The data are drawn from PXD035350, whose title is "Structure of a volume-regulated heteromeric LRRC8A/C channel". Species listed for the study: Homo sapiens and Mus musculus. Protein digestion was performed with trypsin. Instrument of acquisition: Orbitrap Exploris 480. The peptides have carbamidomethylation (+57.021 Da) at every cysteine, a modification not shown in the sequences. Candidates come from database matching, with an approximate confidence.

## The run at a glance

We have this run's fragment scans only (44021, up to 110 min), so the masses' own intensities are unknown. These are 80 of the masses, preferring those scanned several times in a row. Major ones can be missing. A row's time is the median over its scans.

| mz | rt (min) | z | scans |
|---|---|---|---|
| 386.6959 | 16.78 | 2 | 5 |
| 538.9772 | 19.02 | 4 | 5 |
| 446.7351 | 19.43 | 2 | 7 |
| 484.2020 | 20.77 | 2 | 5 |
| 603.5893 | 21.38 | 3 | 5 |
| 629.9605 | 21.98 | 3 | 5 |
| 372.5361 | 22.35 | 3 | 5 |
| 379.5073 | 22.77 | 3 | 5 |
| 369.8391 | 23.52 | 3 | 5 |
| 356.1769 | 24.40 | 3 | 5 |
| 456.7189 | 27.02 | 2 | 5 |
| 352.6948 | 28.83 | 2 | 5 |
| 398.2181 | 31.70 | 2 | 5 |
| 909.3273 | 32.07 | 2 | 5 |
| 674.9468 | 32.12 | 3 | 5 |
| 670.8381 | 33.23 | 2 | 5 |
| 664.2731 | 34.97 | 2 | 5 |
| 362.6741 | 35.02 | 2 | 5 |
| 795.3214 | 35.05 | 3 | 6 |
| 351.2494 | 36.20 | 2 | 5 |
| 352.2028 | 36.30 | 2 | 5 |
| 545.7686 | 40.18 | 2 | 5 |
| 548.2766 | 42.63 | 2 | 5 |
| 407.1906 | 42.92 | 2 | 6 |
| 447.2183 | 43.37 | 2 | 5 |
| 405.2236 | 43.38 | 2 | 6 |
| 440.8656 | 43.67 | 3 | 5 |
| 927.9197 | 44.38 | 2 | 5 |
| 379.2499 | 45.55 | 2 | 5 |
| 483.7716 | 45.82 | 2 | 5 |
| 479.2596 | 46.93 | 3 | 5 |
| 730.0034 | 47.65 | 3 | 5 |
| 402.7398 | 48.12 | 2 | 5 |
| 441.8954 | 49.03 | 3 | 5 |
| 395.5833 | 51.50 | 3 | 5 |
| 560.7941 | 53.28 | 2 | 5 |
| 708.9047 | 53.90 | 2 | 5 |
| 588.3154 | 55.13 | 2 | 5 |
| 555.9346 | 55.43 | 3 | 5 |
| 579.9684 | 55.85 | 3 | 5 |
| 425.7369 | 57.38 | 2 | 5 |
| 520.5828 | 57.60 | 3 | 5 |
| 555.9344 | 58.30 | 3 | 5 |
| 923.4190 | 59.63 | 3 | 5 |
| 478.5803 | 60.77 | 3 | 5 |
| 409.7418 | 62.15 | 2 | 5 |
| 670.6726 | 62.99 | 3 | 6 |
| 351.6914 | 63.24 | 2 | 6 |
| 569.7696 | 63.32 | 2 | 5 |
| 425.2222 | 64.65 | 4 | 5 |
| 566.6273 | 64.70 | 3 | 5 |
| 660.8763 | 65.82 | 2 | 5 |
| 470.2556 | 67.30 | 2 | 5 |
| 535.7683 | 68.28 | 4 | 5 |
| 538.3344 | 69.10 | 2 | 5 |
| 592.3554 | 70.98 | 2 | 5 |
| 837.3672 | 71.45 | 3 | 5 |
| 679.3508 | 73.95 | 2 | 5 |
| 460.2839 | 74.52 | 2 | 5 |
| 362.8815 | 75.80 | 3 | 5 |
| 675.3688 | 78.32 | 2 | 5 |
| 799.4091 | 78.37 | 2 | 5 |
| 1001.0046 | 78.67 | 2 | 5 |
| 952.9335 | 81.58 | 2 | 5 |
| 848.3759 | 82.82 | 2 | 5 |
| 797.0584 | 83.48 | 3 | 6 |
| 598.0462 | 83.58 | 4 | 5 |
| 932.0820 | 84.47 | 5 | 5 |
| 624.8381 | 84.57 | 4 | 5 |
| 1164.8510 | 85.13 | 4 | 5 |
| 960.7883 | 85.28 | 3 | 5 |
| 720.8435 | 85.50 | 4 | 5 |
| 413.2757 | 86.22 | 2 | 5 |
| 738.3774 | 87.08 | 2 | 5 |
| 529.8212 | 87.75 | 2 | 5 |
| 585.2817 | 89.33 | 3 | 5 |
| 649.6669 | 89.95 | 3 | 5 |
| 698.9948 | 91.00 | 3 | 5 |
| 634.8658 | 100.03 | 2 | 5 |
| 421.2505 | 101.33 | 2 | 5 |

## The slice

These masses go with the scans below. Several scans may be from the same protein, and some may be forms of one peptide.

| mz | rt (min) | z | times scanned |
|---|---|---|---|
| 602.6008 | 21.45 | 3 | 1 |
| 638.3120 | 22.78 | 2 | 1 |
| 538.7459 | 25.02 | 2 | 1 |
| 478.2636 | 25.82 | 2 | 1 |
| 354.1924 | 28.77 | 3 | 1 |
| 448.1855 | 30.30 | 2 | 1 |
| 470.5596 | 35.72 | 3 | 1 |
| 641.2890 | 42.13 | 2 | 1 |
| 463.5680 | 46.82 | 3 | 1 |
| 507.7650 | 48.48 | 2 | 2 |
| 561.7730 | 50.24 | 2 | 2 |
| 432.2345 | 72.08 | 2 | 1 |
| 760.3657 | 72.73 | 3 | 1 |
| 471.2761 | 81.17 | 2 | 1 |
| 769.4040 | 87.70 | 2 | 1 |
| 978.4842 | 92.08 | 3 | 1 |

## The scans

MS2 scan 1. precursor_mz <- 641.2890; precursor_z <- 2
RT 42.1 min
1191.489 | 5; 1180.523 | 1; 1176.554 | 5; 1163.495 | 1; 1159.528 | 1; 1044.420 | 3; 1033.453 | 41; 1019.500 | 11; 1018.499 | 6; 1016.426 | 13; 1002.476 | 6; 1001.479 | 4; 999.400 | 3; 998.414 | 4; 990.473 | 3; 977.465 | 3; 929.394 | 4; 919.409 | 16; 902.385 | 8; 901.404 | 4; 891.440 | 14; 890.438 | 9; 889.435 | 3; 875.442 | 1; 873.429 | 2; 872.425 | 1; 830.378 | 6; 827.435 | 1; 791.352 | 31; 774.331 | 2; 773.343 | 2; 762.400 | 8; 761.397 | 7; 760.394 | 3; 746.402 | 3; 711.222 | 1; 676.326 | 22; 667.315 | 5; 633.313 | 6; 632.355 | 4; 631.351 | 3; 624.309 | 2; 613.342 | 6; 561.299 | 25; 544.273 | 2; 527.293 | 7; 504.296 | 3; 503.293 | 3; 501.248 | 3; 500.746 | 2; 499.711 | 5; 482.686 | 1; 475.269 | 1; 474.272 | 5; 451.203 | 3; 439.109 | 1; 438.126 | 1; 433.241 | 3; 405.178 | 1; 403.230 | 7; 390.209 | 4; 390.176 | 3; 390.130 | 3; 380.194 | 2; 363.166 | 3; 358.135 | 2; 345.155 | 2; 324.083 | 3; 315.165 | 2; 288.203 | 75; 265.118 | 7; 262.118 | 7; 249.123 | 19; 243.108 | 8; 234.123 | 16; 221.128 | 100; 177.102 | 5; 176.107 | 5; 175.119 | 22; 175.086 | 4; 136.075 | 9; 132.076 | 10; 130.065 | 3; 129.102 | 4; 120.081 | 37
Proposed peptides: {"TFNQDDSADLR": "99%"}
Source protein: Microtubule cross-linking factor 1 (MTCL1, Q9Y4B5)
Fragment matches: 120.08 [Imm-F]; 175.12 [y1]; 221.13 [a2]; 243.11 [internal-NQ]; 249.12 [b2]; 288.20 [y2]; 345.16 [b3-H2O]; 358.14 [internal-NQD]; 363.17 [b3]; 403.23 [y3]; 451.20 [y8-H2O²⁺]; 544.27 [y5-NH3]; 561.30 [y5]; 676.33 [y6]; 773.34 [y7-H2O]; 774.33 [y7-NH3]; 791.35 [y7]; 901.40 [y8-H2O]; 902.39 [y8-NH3]; 919.41 [y8]; 1016.43 [y9-NH3]; 1033.45 [y9]; 1163.50 [y10-NH3]; 1180.52 [y10]
Probably mixed in: NFQEEQINTR/2 at m/z 639.81, with 262.12 [b2]; 390.18 [b3]; 390.21 [y3]; 503.29 [y4]; 631.35 [y5]; 760.39 [y6]; 889.44 [y7]

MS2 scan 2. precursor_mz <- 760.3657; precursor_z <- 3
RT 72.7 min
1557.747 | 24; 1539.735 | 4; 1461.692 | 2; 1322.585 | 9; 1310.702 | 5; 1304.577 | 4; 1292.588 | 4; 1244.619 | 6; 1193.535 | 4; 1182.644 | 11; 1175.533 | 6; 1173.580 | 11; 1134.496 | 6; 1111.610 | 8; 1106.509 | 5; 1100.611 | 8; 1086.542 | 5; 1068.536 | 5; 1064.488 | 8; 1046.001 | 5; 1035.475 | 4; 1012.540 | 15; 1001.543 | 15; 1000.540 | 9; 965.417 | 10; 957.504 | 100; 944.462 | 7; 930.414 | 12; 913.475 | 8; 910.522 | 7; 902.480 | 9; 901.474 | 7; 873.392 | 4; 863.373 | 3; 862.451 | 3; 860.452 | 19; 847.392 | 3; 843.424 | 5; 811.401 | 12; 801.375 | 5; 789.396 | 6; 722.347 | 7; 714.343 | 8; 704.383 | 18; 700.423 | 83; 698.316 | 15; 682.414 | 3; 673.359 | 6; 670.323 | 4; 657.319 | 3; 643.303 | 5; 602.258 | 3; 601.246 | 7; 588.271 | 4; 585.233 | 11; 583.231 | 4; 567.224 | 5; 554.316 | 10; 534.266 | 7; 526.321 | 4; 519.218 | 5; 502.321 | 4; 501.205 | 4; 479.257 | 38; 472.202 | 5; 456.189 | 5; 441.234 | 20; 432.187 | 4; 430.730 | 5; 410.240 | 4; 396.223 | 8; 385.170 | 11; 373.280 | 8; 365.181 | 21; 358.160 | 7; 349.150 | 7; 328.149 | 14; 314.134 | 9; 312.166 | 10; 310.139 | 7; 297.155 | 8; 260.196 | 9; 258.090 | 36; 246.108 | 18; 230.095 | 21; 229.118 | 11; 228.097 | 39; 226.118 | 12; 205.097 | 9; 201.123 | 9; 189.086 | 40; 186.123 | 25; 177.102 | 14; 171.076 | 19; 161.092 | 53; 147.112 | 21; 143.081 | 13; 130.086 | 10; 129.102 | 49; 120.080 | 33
Proposed peptides: {"TSGFGSGKPSEASEPCPTELLK": "99%"}
Source protein: Microtubule cross-linking factor 1 (MTCL1, Q9Y4B5)
Fragment matches: 120.08 [Imm-F]; 129.10 [y1-H2O]; 130.09 [y1-NH3]; 147.11 [y1]; 161.09 [a2]; 171.08 [b2-H2O]; 177.10 [internal-GF-CO]; 186.12 [internal-GK]; 189.09 [b2]; 205.10 [internal-GF]; 228.10 [b3-H2O]; 230.10 [internal-PC-CO]; 246.11 [b3]; 258.09 [internal-PC]; 260.20 [y2]; 310.14 [internal-PTE-H2O]; 314.13 [internal-PSE]; 328.15 [internal-PTE]; 349.15 [internal-SGFG]; 373.28 [y3]; 385.17 [internal-PSEA]; 430.73 [y7²⁺]; 432.19 [b5-H2O]; 441.23 [internal-PTEL]; 456.19 [internal-PCPT]; 472.20 [internal-PSEAS]; 479.26 [y8²⁺]; 502.32 [y4]; 519.22 [b6-H2O]; 554.32 [internal-PTELL]; 585.23 [internal-PCPTE]; 588.27 [b13-H2O²⁺]; 601.25 [internal-PSEASE]; 682.41 [y6-H2O]; 698.32 [internal-PCPTEL]; 700.42 [y6]; 722.35 [b8]; 843.42 [y15²⁺]; 860.45 [y7]; 957.50 [y8]; 1035.48 [b11]; 1046.00 [y20²⁺]; 1068.54 [y9-H2O]; 1086.54 [y9]; 1106.51 [b12]; 1173.58 [y10]; 1175.53 [b13-H2O]; 1193.54 [b13]; 1244.62 [y11]; 1304.58 [b14-H2O]; 1322.59 [b14]; 1539.74 [y14-H2O]; 1557.75 [y14]

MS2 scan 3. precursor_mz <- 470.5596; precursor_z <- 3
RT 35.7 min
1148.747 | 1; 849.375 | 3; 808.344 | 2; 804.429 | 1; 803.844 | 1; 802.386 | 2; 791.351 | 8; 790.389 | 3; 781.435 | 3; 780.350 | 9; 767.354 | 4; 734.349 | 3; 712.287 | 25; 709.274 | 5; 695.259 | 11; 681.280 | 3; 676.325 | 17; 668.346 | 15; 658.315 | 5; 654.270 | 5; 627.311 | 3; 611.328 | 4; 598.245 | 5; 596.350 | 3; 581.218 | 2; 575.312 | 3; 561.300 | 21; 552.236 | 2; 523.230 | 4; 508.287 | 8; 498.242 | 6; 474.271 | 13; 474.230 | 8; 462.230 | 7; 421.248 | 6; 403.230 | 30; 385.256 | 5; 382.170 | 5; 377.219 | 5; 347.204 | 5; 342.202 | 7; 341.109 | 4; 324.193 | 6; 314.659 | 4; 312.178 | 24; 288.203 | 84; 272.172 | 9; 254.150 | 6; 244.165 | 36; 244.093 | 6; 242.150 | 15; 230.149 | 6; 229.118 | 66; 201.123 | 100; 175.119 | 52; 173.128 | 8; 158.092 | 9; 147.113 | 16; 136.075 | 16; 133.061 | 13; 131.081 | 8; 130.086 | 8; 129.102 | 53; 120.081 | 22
Relative to scan 1, the neutral mass is about 128.09 Da heavier. Shared peaks include scan 1's y1, y2, y3, y5, y6 and y7. Moved by the same mass: scan 1's b2 to 377.22 (b3 here).
Proposed peptides: {"KTFNQDDSADLR": "99%"}
Source protein: Microtubule cross-linking factor 1 (MTCL1, Q9Y4B5)
Fragment matches: 120.08 [Imm-F]; 158.09 [y1-NH3]; 175.12 [y1]; 230.15 [b2]; 288.20 [y2]; 377.22 [b3]; 403.23 [y3]; 474.23 [b4-NH3]; 474.27 [y4]; 561.30 [y5]; 658.32 [y6-H2O]; 676.33 [y6]; 734.35 [b6]; 791.35 [y7]; 849.38 [b7]

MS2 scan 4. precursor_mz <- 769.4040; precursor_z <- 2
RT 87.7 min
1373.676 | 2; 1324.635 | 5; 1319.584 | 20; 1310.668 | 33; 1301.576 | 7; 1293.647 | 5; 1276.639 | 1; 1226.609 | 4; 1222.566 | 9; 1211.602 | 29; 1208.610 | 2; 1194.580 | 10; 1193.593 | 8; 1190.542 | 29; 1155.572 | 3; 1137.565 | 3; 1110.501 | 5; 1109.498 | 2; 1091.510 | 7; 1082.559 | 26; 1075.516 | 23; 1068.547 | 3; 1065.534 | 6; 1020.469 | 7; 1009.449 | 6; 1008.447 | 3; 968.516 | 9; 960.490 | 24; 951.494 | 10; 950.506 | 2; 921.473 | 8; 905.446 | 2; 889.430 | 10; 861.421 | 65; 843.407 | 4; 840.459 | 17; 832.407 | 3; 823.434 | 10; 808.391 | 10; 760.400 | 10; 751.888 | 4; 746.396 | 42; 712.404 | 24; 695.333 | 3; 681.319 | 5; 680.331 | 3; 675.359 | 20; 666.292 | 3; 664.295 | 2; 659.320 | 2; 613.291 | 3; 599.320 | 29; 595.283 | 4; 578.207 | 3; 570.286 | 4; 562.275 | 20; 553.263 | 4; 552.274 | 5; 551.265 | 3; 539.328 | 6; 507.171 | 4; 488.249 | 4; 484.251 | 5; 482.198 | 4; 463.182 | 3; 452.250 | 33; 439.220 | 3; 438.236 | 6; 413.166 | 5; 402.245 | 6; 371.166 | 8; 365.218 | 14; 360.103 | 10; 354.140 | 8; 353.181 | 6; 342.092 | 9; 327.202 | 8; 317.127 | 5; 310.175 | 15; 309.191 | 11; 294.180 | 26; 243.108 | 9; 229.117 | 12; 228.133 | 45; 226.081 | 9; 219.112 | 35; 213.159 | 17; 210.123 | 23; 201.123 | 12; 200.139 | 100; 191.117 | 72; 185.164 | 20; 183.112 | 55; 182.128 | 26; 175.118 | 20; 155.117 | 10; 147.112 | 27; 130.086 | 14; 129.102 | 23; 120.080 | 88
Proposed peptides: {"QVVENQQLFSAFK": "99%"}
Source protein: Microtubule cross-linking factor 1 (MTCL1, Q9Y4B5)
Fragment matches: 120.08 [Imm-F]; 129.10 [y1-H2O]; 130.09 [y1-NH3]; 147.11 [y1]; 191.12 [internal-AF-CO]; 200.14 [a2]; 201.12 [internal-VE-CO]; 210.12 [b2-H2O]; 219.11 [internal-AF]; 228.13 [b2]; 229.12 [internal-VE]; 243.11 [internal-NQ]; 294.18 [y2]; 309.19 [b3-H2O]; 310.18 [b3-NH3]; 327.20 [b3]; 365.22 [y3]; 371.17 [internal-NQQ]; 438.24 [b4-H2O]; 439.22 [b4-NH3]; 452.25 [y4]; 484.25 [internal-NQQL]; 552.27 [b5-H2O]; 553.26 [b5-NH3]; 570.29 [b5]; 599.32 [y5]; 680.33 [b6-H2O]; 681.32 [b6-NH3]; 712.40 [y6]; 760.40 [p-H2O²⁺]; 808.39 [b7-H2O]; 823.43 [y7-NH3]; 840.46 [y7]; 921.47 [b8-H2O]; 950.51 [y8-H2O]; 951.49 [y8-NH3]; 968.52 [y8]; 1065.53 [y9-NH3]; 1068.55 [b9-H2O]; 1082.56 [y9]; 1155.57 [b10-H2O]; 1193.59 [y10-H2O]; 1194.58 [y10-NH3]; 1211.60 [y10]; 1226.61 [b11-H2O]; 1293.65 [y11-NH3]; 1310.67 [y11]; 1373.68 [b12-H2O]

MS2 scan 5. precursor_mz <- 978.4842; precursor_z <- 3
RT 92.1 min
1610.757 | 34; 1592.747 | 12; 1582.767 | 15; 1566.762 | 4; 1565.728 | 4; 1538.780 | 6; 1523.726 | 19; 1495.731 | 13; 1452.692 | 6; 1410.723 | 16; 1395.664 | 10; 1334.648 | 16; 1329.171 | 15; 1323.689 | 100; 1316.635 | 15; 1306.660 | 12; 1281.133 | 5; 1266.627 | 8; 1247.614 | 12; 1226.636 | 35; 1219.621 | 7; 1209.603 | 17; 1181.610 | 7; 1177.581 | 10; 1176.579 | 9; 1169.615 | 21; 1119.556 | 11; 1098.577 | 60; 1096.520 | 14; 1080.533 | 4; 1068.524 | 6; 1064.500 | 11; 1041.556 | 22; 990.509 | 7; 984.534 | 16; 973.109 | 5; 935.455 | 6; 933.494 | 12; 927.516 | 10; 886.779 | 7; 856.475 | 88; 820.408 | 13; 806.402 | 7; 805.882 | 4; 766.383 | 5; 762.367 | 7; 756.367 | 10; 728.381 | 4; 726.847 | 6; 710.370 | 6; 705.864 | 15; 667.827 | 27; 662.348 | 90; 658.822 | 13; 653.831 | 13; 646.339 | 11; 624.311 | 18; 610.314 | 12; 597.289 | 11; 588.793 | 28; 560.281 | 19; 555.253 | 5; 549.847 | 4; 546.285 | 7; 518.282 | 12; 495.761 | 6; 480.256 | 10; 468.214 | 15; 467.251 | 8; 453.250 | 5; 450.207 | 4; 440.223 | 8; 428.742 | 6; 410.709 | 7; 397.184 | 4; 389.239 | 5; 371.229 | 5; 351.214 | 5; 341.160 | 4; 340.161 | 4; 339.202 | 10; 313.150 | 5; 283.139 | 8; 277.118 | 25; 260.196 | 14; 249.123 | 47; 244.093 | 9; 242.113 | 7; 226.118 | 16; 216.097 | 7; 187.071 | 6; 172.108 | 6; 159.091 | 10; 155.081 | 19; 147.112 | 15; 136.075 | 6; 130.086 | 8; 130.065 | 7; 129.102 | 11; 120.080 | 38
Proposed peptides: {"FEPPREPGWLGEGASPGAGGGAPLQEELK": "99%"}
Source protein: Microtubule cross-linking factor 1 (MTCL1, Q9Y4B5)
Fragment matches: 120.08 [Imm-F]; 129.10 [y1-H2O]; 130.09 [y1-NH3]; 147.11 [y1]; 155.08 [internal-PG]; 159.09 [Imm-W]; 187.07 [internal-GE]; 216.10 [internal-GAS]; 226.12 [internal-PGA]; 242.11 [internal-SPG]; 244.09 [internal-GEG]; 249.12 [a2]; 260.20 [y2]; 277.12 [b2]; 283.14 [internal-PGAG]; 313.15 [internal-GASP]; 339.20 [internal-PLQ]; 340.16 [internal-PGAGG]; 341.16 [internal-PGW]; 351.21 [internal-PPR]; 371.23 [y3-H2O]; 389.24 [y3]; 397.18 [internal-PGAGGG]; 428.74 [y7²⁺]; 440.22 [internal-REPG]; 480.26 [internal-EPPR]; 518.28 [y4]; 597.29 [internal-PLQEE]; 646.34 [y5]; 653.83 [y14-NH3²⁺]; 662.35 [y14²⁺]; 705.86 [y15²⁺]; 710.37 [internal-PLQEEL]; 726.85 [b13²⁺]; 756.37 [b6]; 762.37 [b14²⁺]; 805.88 [b15²⁺]; 856.48 [y7]; 927.52 [y8]; 984.53 [y9]; 1041.56 [y10]; 1068.52 [a9]; 1080.53 [y23-H2O²⁺]; 1096.52 [b9]; 1098.58 [y11]; 1169.62 [y12]; 1181.61 [a10]; 1209.60 [b10]; 1226.64 [y13]; 1266.63 [b11]; 1306.66 [y14-NH3]; 1323.69 [y14]; 1329.17 [y27²⁺]; 1395.66 [b12]; 1410.72 [y15]; 1452.69 [b13]; 1495.73 [a14]; 1523.73 [b14]; 1538.78 [y17]; 1582.77 [a15]; 1592.75 [b15-H2O]; 1610.76 [b15]

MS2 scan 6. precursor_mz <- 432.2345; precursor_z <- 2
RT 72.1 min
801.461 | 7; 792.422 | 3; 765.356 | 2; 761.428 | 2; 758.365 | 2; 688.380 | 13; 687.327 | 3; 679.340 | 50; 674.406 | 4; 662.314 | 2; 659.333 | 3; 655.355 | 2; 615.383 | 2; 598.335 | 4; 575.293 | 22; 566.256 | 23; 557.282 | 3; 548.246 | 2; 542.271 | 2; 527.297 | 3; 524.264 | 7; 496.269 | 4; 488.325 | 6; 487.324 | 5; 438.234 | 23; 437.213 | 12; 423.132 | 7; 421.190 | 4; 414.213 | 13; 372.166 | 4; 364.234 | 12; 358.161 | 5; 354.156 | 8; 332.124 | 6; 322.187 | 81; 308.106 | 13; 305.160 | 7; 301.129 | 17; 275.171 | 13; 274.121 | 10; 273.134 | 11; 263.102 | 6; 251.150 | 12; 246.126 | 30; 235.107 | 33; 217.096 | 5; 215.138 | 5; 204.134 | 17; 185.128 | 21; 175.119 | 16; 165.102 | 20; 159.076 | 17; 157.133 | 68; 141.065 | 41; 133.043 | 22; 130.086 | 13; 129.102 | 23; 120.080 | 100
Proposed peptides: {"ALLEDFR": "99%"}
Source protein: Microtubule cross-linking factor 1 (MTCL1, Q9Y4B5)
Fragment matches: 120.08 [Imm-F]; 157.13 [a2]; 175.12 [y1]; 185.13 [b2]; 235.11 [internal-DF-CO]; 263.10 [internal-DF]; 305.16 [y2-NH3]; 322.19 [y2]; 358.16 [internal-LED]; 437.21 [y3]; 548.25 [y4-H2O]; 566.26 [y4]; 662.31 [y5-NH3]; 679.34 [y5]; 792.42 [y6]

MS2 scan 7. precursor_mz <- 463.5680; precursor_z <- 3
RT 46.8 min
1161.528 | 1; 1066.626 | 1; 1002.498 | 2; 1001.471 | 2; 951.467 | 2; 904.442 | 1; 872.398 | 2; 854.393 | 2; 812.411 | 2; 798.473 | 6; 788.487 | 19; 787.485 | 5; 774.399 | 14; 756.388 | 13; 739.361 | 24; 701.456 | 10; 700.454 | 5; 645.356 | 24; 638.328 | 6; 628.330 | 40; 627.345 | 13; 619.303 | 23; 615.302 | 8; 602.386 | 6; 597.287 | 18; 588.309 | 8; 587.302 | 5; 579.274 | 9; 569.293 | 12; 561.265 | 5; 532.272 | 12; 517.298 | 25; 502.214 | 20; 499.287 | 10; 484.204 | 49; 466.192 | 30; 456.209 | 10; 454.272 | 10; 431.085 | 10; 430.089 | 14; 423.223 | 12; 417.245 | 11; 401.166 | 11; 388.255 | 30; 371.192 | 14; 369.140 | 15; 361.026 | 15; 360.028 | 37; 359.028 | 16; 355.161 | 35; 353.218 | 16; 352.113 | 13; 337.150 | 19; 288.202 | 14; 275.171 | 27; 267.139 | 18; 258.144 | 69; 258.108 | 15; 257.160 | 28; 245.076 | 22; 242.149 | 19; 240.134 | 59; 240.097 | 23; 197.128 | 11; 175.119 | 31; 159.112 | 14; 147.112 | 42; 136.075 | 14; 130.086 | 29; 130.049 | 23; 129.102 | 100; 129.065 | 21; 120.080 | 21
Proposed peptides: {"EKDELEQELQK": "99%"}
Source protein: Microtubule cross-linking factor 1 (MTCL1, Q9Y4B5)
Fragment matches: 129.10 [y1-H2O]; 130.09 [y1-NH3]; 147.11 [y1]; 240.13 [b2-H2O]; 257.16 [y2-H2O]; 258.14 [b2]; 275.17 [y2]; 355.16 [b3-H2O]; 371.19 [internal-LEQ]; 388.26 [y3]; 484.20 [b4-H2O]; 499.29 [y4-H2O]; 502.21 [b4]; 517.30 [y4]; 587.30 [a5]; 597.29 [b5-H2O]; 615.30 [b5]; 627.35 [y5-H2O]; 628.33 [y5-NH3]; 645.36 [y5]; 756.39 [y6-H2O]; 774.40 [y6]; 854.39 [b7-H2O]; 872.40 [b7]

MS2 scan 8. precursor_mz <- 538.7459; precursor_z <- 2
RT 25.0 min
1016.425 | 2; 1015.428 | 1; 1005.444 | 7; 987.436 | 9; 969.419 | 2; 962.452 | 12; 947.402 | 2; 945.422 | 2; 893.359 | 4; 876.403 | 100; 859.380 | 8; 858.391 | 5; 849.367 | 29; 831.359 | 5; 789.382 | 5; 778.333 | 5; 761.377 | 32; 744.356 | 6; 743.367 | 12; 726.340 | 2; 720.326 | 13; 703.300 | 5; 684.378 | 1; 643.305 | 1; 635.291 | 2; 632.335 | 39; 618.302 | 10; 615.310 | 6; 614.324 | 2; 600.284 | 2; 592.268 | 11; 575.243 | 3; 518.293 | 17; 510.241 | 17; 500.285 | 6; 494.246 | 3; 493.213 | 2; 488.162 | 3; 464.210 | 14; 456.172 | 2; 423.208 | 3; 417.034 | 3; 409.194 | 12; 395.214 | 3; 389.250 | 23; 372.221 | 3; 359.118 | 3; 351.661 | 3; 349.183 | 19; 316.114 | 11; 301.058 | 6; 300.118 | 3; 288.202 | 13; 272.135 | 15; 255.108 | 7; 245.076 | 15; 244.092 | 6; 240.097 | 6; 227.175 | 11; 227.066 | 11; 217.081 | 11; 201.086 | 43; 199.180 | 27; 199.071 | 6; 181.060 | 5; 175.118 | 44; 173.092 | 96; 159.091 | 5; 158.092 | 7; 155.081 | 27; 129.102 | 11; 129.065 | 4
Proposed peptides: {"AEDENETLR": "99%"}
Source protein: Microtubule cross-linking factor 1 (MTCL1, Q9Y4B5)
Fragment matches: 158.09 [y1-NH3]; 173.09 [a2]; 175.12 [y1]; 201.09 [b2]; 217.08 [internal-ED-CO]; 227.07 [internal-ED-H2O]; 244.09 [internal-EN]; 245.08 [internal-ED]; 288.20 [y2]; 316.11 [b3]; 359.12 [internal-DEN]; 372.22 [y3-NH3]; 389.25 [y3]; 488.16 [internal-EDEN]; 500.29 [y4-H2O]; 518.29 [y4]; 614.32 [y5-H2O]; 615.31 [y5-NH3]; 632.34 [y5]; 743.37 [y6-H2O]; 744.36 [y6-NH3]; 761.38 [y6]; 858.39 [y7-H2O]; 859.38 [y7-NH3]; 876.40 [y7]; 987.44 [y8-H2O]; 1005.44 [y8]

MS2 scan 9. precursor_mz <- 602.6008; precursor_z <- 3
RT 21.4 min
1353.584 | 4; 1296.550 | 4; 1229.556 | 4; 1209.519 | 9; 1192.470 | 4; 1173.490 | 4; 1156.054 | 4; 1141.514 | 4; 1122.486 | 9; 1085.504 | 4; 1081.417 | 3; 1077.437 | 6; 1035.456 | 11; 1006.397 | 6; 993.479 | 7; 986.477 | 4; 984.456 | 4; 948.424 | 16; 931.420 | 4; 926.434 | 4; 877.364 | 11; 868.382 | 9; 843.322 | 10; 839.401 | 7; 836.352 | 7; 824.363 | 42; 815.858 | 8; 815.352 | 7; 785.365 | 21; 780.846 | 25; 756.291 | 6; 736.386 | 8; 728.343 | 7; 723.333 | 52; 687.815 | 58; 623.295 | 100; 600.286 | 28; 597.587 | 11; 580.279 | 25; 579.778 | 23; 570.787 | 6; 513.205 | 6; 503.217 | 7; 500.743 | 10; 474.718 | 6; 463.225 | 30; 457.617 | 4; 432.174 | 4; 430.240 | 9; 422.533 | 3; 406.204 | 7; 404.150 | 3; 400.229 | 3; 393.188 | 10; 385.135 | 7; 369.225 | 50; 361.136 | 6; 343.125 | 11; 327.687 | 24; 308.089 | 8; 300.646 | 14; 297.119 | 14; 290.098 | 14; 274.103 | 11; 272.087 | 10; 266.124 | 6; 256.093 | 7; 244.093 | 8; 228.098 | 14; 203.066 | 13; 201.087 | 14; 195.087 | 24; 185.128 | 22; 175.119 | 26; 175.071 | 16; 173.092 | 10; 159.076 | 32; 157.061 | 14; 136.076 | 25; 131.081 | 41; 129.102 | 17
Proposed peptides: {"ASSDAESGTGSSDREPPR": "99%"}
Source protein: Microtubule cross-linking factor 1 (MTCL1, Q9Y4B5)
Fragment matches: 131.08 [a2]; 157.06 [internal-SS-H2O]; 159.08 [b2]; 173.09 [internal-AE-CO]; 175.07 [internal-SS]; 175.12 [y1]; 201.09 [internal-AE]; 203.07 [internal-SD]; 228.10 [b3-H2O]; 256.09 [internal-SDA-H2O]; 272.09 [internal-SSD-H2O]; 274.10 [internal-SDA]; 290.10 [internal-SSD]; 327.69 [y5²⁺]; 343.13 [b4-H2O]; 361.14 [b4]; 369.23 [y3]; 432.17 [b5]; 463.23 [y8-H2O²⁺]; 500.74 [y9²⁺]; 579.78 [y11²⁺]; 580.28 [y11²⁺+i]; 623.30 [y12²⁺]; 687.82 [y13²⁺]; 723.33 [y14²⁺]; 780.85 [y15²⁺]; 815.35 [y16-H2O²⁺]; 815.86 [y16-H2O²⁺+i]; 824.36 [y16²⁺]; 839.40 [y7-NH3]; 926.43 [y8-NH3]; 1141.51 [y11-NH3]

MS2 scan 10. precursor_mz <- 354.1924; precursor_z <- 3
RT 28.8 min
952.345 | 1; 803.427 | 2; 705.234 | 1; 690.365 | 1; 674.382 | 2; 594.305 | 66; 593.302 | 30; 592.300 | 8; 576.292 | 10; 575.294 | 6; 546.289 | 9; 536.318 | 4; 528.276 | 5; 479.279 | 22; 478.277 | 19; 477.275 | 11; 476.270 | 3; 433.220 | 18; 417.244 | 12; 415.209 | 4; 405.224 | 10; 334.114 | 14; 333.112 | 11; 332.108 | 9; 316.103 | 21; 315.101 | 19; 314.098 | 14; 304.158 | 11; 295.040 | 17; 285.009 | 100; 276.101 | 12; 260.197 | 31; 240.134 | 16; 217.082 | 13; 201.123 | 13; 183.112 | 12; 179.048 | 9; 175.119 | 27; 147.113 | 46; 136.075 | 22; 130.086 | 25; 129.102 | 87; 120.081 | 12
Proposed peptides: not identified

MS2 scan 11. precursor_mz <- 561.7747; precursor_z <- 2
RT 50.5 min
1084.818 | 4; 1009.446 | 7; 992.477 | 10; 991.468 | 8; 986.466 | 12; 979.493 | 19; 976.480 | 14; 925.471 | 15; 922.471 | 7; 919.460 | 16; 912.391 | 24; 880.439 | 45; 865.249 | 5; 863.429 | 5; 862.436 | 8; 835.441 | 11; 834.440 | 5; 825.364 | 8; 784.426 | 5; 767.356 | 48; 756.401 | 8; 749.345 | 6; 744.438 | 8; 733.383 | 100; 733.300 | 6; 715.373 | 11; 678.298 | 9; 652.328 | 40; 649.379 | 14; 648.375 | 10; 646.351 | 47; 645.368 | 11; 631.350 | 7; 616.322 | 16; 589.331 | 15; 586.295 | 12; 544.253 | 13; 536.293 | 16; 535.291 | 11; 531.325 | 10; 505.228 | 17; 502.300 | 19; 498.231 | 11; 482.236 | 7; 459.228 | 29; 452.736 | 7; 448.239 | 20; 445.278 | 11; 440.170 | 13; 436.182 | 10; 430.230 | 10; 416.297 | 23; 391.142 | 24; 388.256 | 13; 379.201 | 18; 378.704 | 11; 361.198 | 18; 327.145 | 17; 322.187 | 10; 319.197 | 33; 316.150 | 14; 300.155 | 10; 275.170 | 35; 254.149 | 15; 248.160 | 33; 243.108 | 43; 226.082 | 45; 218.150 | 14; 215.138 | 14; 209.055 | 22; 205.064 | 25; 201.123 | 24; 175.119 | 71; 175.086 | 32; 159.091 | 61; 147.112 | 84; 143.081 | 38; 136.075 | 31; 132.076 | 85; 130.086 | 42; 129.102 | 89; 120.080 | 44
Proposed peptides: {"NQLDGFEATK": "99%"}
Source protein: 26S proteasome regulatory subunit 8 (PSMC5, P62195)
Fragment matches: 120.08 [Imm-F]; 129.10 [y1-H2O]; 130.09 [y1-NH3]; 147.11 [y1]; 226.08 [b2-NH3]; 243.11 [b2]; 248.16 [y2]; 319.20 [y3]; 430.23 [y4-H2O]; 448.24 [y4]; 652.33 [y6]; 749.35 [y7-H2O]; 767.36 [y7]; 862.44 [y8-H2O]; 880.44 [y8]; 991.47 [y9-NH3]; 992.48 [y9-NH3+i]

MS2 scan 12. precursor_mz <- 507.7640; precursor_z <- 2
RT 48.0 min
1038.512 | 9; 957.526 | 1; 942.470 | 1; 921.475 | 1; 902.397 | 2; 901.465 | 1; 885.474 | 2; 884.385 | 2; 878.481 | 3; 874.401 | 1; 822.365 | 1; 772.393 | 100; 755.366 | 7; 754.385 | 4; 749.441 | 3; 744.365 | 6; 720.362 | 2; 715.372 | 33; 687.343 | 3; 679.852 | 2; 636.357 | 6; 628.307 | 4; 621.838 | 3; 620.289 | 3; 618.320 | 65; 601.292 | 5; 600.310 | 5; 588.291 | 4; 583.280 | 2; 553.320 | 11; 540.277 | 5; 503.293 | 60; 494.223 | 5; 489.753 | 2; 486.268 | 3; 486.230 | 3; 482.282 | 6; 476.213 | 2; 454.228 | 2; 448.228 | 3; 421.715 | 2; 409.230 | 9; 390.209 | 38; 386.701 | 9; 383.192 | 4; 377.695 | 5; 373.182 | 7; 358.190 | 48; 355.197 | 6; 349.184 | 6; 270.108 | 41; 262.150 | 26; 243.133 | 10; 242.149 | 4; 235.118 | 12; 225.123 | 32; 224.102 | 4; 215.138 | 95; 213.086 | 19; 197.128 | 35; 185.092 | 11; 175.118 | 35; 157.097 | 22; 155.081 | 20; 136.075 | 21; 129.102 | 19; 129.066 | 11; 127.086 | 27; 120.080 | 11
Proposed peptides: {"ELGPDLQSR": "99%"}
Source protein: Microtubule cross-linking factor 1 (MTCL1, Q9Y4B5)
Fragment matches: 127.09 [internal-GP-CO]; 155.08 [internal-GP]; 175.12 [y1]; 185.09 [internal-PD-CO]; 213.09 [internal-PD]; 215.14 [a2]; 225.12 [b2-H2O]; 242.15 [internal-LQ]; 243.13 [b2]; 262.15 [y2]; 270.11 [internal-GPD]; 349.18 [y6-H2O²⁺]; 358.19 [y6²⁺]; 373.18 [y3-NH3]; 377.70 [y7-H2O²⁺]; 383.19 [internal-LGPD]; 386.70 [y7²⁺]; 390.21 [y3]; 454.23 [internal-PDLQ]; 486.27 [y4-NH3]; 494.22 [b5-H2O]; 503.29 [y4]; 600.31 [y5-H2O]; 601.29 [y5-NH3]; 618.32 [y5]; 715.37 [y6]; 754.39 [y7-H2O]; 755.37 [y7-NH3]; 772.39 [y7]; 885.47 [y8]

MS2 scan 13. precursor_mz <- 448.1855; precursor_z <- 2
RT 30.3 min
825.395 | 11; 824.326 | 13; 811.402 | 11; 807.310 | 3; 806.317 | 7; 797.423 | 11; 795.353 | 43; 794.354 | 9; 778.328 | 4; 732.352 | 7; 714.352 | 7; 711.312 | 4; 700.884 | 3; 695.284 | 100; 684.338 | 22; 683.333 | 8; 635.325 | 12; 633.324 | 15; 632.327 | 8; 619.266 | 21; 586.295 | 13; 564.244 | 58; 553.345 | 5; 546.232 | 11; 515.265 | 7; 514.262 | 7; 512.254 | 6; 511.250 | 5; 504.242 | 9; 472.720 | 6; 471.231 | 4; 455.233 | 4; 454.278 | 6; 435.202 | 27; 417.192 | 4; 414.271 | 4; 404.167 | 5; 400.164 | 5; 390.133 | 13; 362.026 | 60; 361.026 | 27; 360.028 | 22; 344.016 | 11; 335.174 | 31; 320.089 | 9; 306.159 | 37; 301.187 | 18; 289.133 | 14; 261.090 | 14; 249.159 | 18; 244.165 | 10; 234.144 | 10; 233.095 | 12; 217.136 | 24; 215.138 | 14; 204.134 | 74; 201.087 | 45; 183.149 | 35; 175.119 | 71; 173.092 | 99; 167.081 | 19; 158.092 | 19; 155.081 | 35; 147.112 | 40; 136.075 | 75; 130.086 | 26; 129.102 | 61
Proposed peptides: {"AEMEEMR": "99%"}
Source protein: Microtubule cross-linking factor 1 (MTCL1, Q9Y4B5) (or a close relative)
Fragment matches: 158.09 [y1-NH3]; 173.09 [a2]; 175.12 [y1]; 201.09 [b2]; 289.13 [y2-NH3]; 306.16 [y2]; 390.13 [internal-EME]; 417.19 [y3-H2O]; 435.20 [y3]; 546.23 [y4-H2O]; 564.24 [y4]; 695.28 [y5]; 806.32 [y6-H2O]; 824.33 [y6]

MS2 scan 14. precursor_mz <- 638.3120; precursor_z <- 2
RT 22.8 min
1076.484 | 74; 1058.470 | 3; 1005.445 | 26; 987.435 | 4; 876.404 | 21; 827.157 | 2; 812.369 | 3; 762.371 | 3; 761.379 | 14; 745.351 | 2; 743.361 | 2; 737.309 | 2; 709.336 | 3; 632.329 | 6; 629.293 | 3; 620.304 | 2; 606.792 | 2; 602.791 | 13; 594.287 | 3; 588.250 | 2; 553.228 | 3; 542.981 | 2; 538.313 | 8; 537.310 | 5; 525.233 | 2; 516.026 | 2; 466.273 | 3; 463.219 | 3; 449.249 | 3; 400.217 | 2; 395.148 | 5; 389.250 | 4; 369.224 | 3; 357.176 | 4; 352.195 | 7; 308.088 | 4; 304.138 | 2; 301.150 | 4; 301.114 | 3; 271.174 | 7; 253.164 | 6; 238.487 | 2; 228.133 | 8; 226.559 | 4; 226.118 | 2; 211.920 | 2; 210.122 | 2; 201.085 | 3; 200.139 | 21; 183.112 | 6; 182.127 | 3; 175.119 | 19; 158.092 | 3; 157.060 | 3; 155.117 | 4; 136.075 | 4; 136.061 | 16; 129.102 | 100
Against scan 8, this peptide measures about 199.13 Da heavier. Shared peaks include that scan's y1, y3, y5, y6, y7 and y8. Shifted by that mass: that scan's b2 to 400.22 (b4 here).
Proposed peptides: {"AKAEDENETLR": "99%"}
Source protein: Microtubule cross-linking factor 1 (MTCL1, Q9Y4B5)
Fragment matches: 158.09 [y1-NH3]; 175.12 [y1]; 182.13 [b2-H2O]; 183.11 [b2-NH3]; 200.14 [b2]; 201.09 [internal-AE]; 253.16 [b3-H2O]; 271.17 [b3]; 389.25 [y3]; 400.22 [b4]; 602.79 [y10²⁺]; 632.33 [y5]; 743.36 [y6-H2O]; 761.38 [y6]; 876.40 [y7]; 987.44 [y8-H2O]; 1005.45 [y8]; 1058.47 [y9-H2O]; 1076.48 [y9]

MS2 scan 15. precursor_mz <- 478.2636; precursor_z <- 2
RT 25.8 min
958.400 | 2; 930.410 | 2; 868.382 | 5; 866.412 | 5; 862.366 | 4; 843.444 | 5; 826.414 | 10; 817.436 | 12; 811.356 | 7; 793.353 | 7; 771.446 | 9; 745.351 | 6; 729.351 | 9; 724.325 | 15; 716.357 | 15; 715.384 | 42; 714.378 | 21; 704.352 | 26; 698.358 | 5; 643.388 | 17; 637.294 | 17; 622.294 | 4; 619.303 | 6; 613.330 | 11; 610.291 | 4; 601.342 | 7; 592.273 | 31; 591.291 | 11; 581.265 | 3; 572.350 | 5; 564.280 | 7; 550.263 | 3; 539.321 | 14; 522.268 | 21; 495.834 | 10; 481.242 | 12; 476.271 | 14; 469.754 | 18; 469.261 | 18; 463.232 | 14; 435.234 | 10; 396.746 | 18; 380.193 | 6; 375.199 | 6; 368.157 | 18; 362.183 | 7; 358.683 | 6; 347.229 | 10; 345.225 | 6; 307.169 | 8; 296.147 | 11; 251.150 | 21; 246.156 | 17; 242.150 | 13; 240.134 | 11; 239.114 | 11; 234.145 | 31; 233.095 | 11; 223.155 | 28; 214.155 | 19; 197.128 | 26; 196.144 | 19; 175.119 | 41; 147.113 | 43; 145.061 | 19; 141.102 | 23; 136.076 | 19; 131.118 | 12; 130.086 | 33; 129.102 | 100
Proposed peptides: {"QLTHELSK": "99%"}
Source protein: Microtubule cross-linking factor 1 (MTCL1, Q9Y4B5)
Fragment matches: 129.10 [y1-H2O]; 130.09 [y1-NH3]; 147.11 [y1]; 214.16 [a2]; 234.15 [y2]; 242.15 [b2]; 296.15 [b5-H2O²⁺]; 307.17 [y5²⁺]; 347.23 [y3]; 362.18 [internal-HEL-H2O]; 368.16 [internal-THE]; 380.19 [internal-HEL]; 463.23 [b4-NH3]; 469.26 [p-H2O²⁺]; 469.75 [p-NH3²⁺]; 476.27 [y4]; 481.24 [internal-LTHE]; 591.29 [b5-H2O]; 592.27 [b5-NH3]; 613.33 [y5]; 714.38 [y6]
Probably mixed in: SGSSDFEAR/2 at m/z 478.21, with 145.06 [b2]; 175.12 [y1]; 246.16 [y2]; 375.20 [y3]; 522.27 [y4]; 637.29 [y5]; 724.33 [y6]; 811.36 [y7]; 868.38 [y8]

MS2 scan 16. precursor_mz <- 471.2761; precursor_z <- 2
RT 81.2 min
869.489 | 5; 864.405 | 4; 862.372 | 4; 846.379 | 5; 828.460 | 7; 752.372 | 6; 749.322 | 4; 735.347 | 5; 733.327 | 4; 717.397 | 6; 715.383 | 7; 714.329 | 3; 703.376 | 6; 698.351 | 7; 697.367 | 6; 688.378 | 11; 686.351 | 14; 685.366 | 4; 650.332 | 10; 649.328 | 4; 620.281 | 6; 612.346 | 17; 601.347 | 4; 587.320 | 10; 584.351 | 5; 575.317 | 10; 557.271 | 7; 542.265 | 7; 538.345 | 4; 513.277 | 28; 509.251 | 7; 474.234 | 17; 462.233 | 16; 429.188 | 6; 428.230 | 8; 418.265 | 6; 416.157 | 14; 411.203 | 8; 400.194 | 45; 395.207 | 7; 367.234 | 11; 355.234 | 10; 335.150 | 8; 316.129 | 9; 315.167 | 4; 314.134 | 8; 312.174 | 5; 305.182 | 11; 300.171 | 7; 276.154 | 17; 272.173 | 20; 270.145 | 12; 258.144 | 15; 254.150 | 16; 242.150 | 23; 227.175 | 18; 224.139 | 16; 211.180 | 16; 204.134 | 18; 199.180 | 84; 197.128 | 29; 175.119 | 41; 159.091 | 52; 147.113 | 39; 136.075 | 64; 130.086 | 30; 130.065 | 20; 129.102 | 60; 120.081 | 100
Proposed peptides: not identified

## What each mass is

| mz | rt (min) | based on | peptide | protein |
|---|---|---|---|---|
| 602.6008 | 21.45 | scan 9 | ASSDAESGTGSSDREPPR | MTCL1 |
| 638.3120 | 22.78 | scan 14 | AKAEDENETLR | MTCL1 |
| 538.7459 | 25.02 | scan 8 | AEDENETLR | MTCL1 |
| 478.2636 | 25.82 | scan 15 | QLTHELSK | MTCL1 |
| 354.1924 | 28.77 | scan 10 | unlabelled | - |
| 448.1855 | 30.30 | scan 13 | AEMEEMR | MTCL1 (or a close relative) |
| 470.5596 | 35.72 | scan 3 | KTFNQDDSADLR | MTCL1 |
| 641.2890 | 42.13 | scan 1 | TFNQDDSADLR | MTCL1 |
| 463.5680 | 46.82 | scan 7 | EKDELEQELQK | MTCL1 |
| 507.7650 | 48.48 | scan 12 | ELGPDLQSR | MTCL1 |
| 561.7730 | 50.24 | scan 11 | NQLDGFEATK | PSMC5 |
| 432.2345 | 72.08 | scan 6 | ALLEDFR | MTCL1 |
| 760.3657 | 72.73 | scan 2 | TSGFGSGKPSEASEPCPTELLK | MTCL1 |
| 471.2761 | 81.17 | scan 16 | unlabelled | - |
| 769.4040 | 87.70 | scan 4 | QVVENQQLFSAFK | MTCL1 |
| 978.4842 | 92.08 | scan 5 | FEPPREPGWLGEGASPGAGGGAPLQEELK | MTCL1 |

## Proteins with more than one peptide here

- Scans 1, 2, 3, 4, 5, 6, 7, 8, 9, 12, 13, 14 and 15: 13 peptides of Microtubule cross-linking factor 1 (MTCL1, Q9Y4B5). These scans cover residues 230-247, 359-365, 447-457, 495-506, 529-539, 661-668, 671-699, 785-806, 931-939 and 1131-1150 of its 1905 residues. 1 of the peptides could also come from a close relative.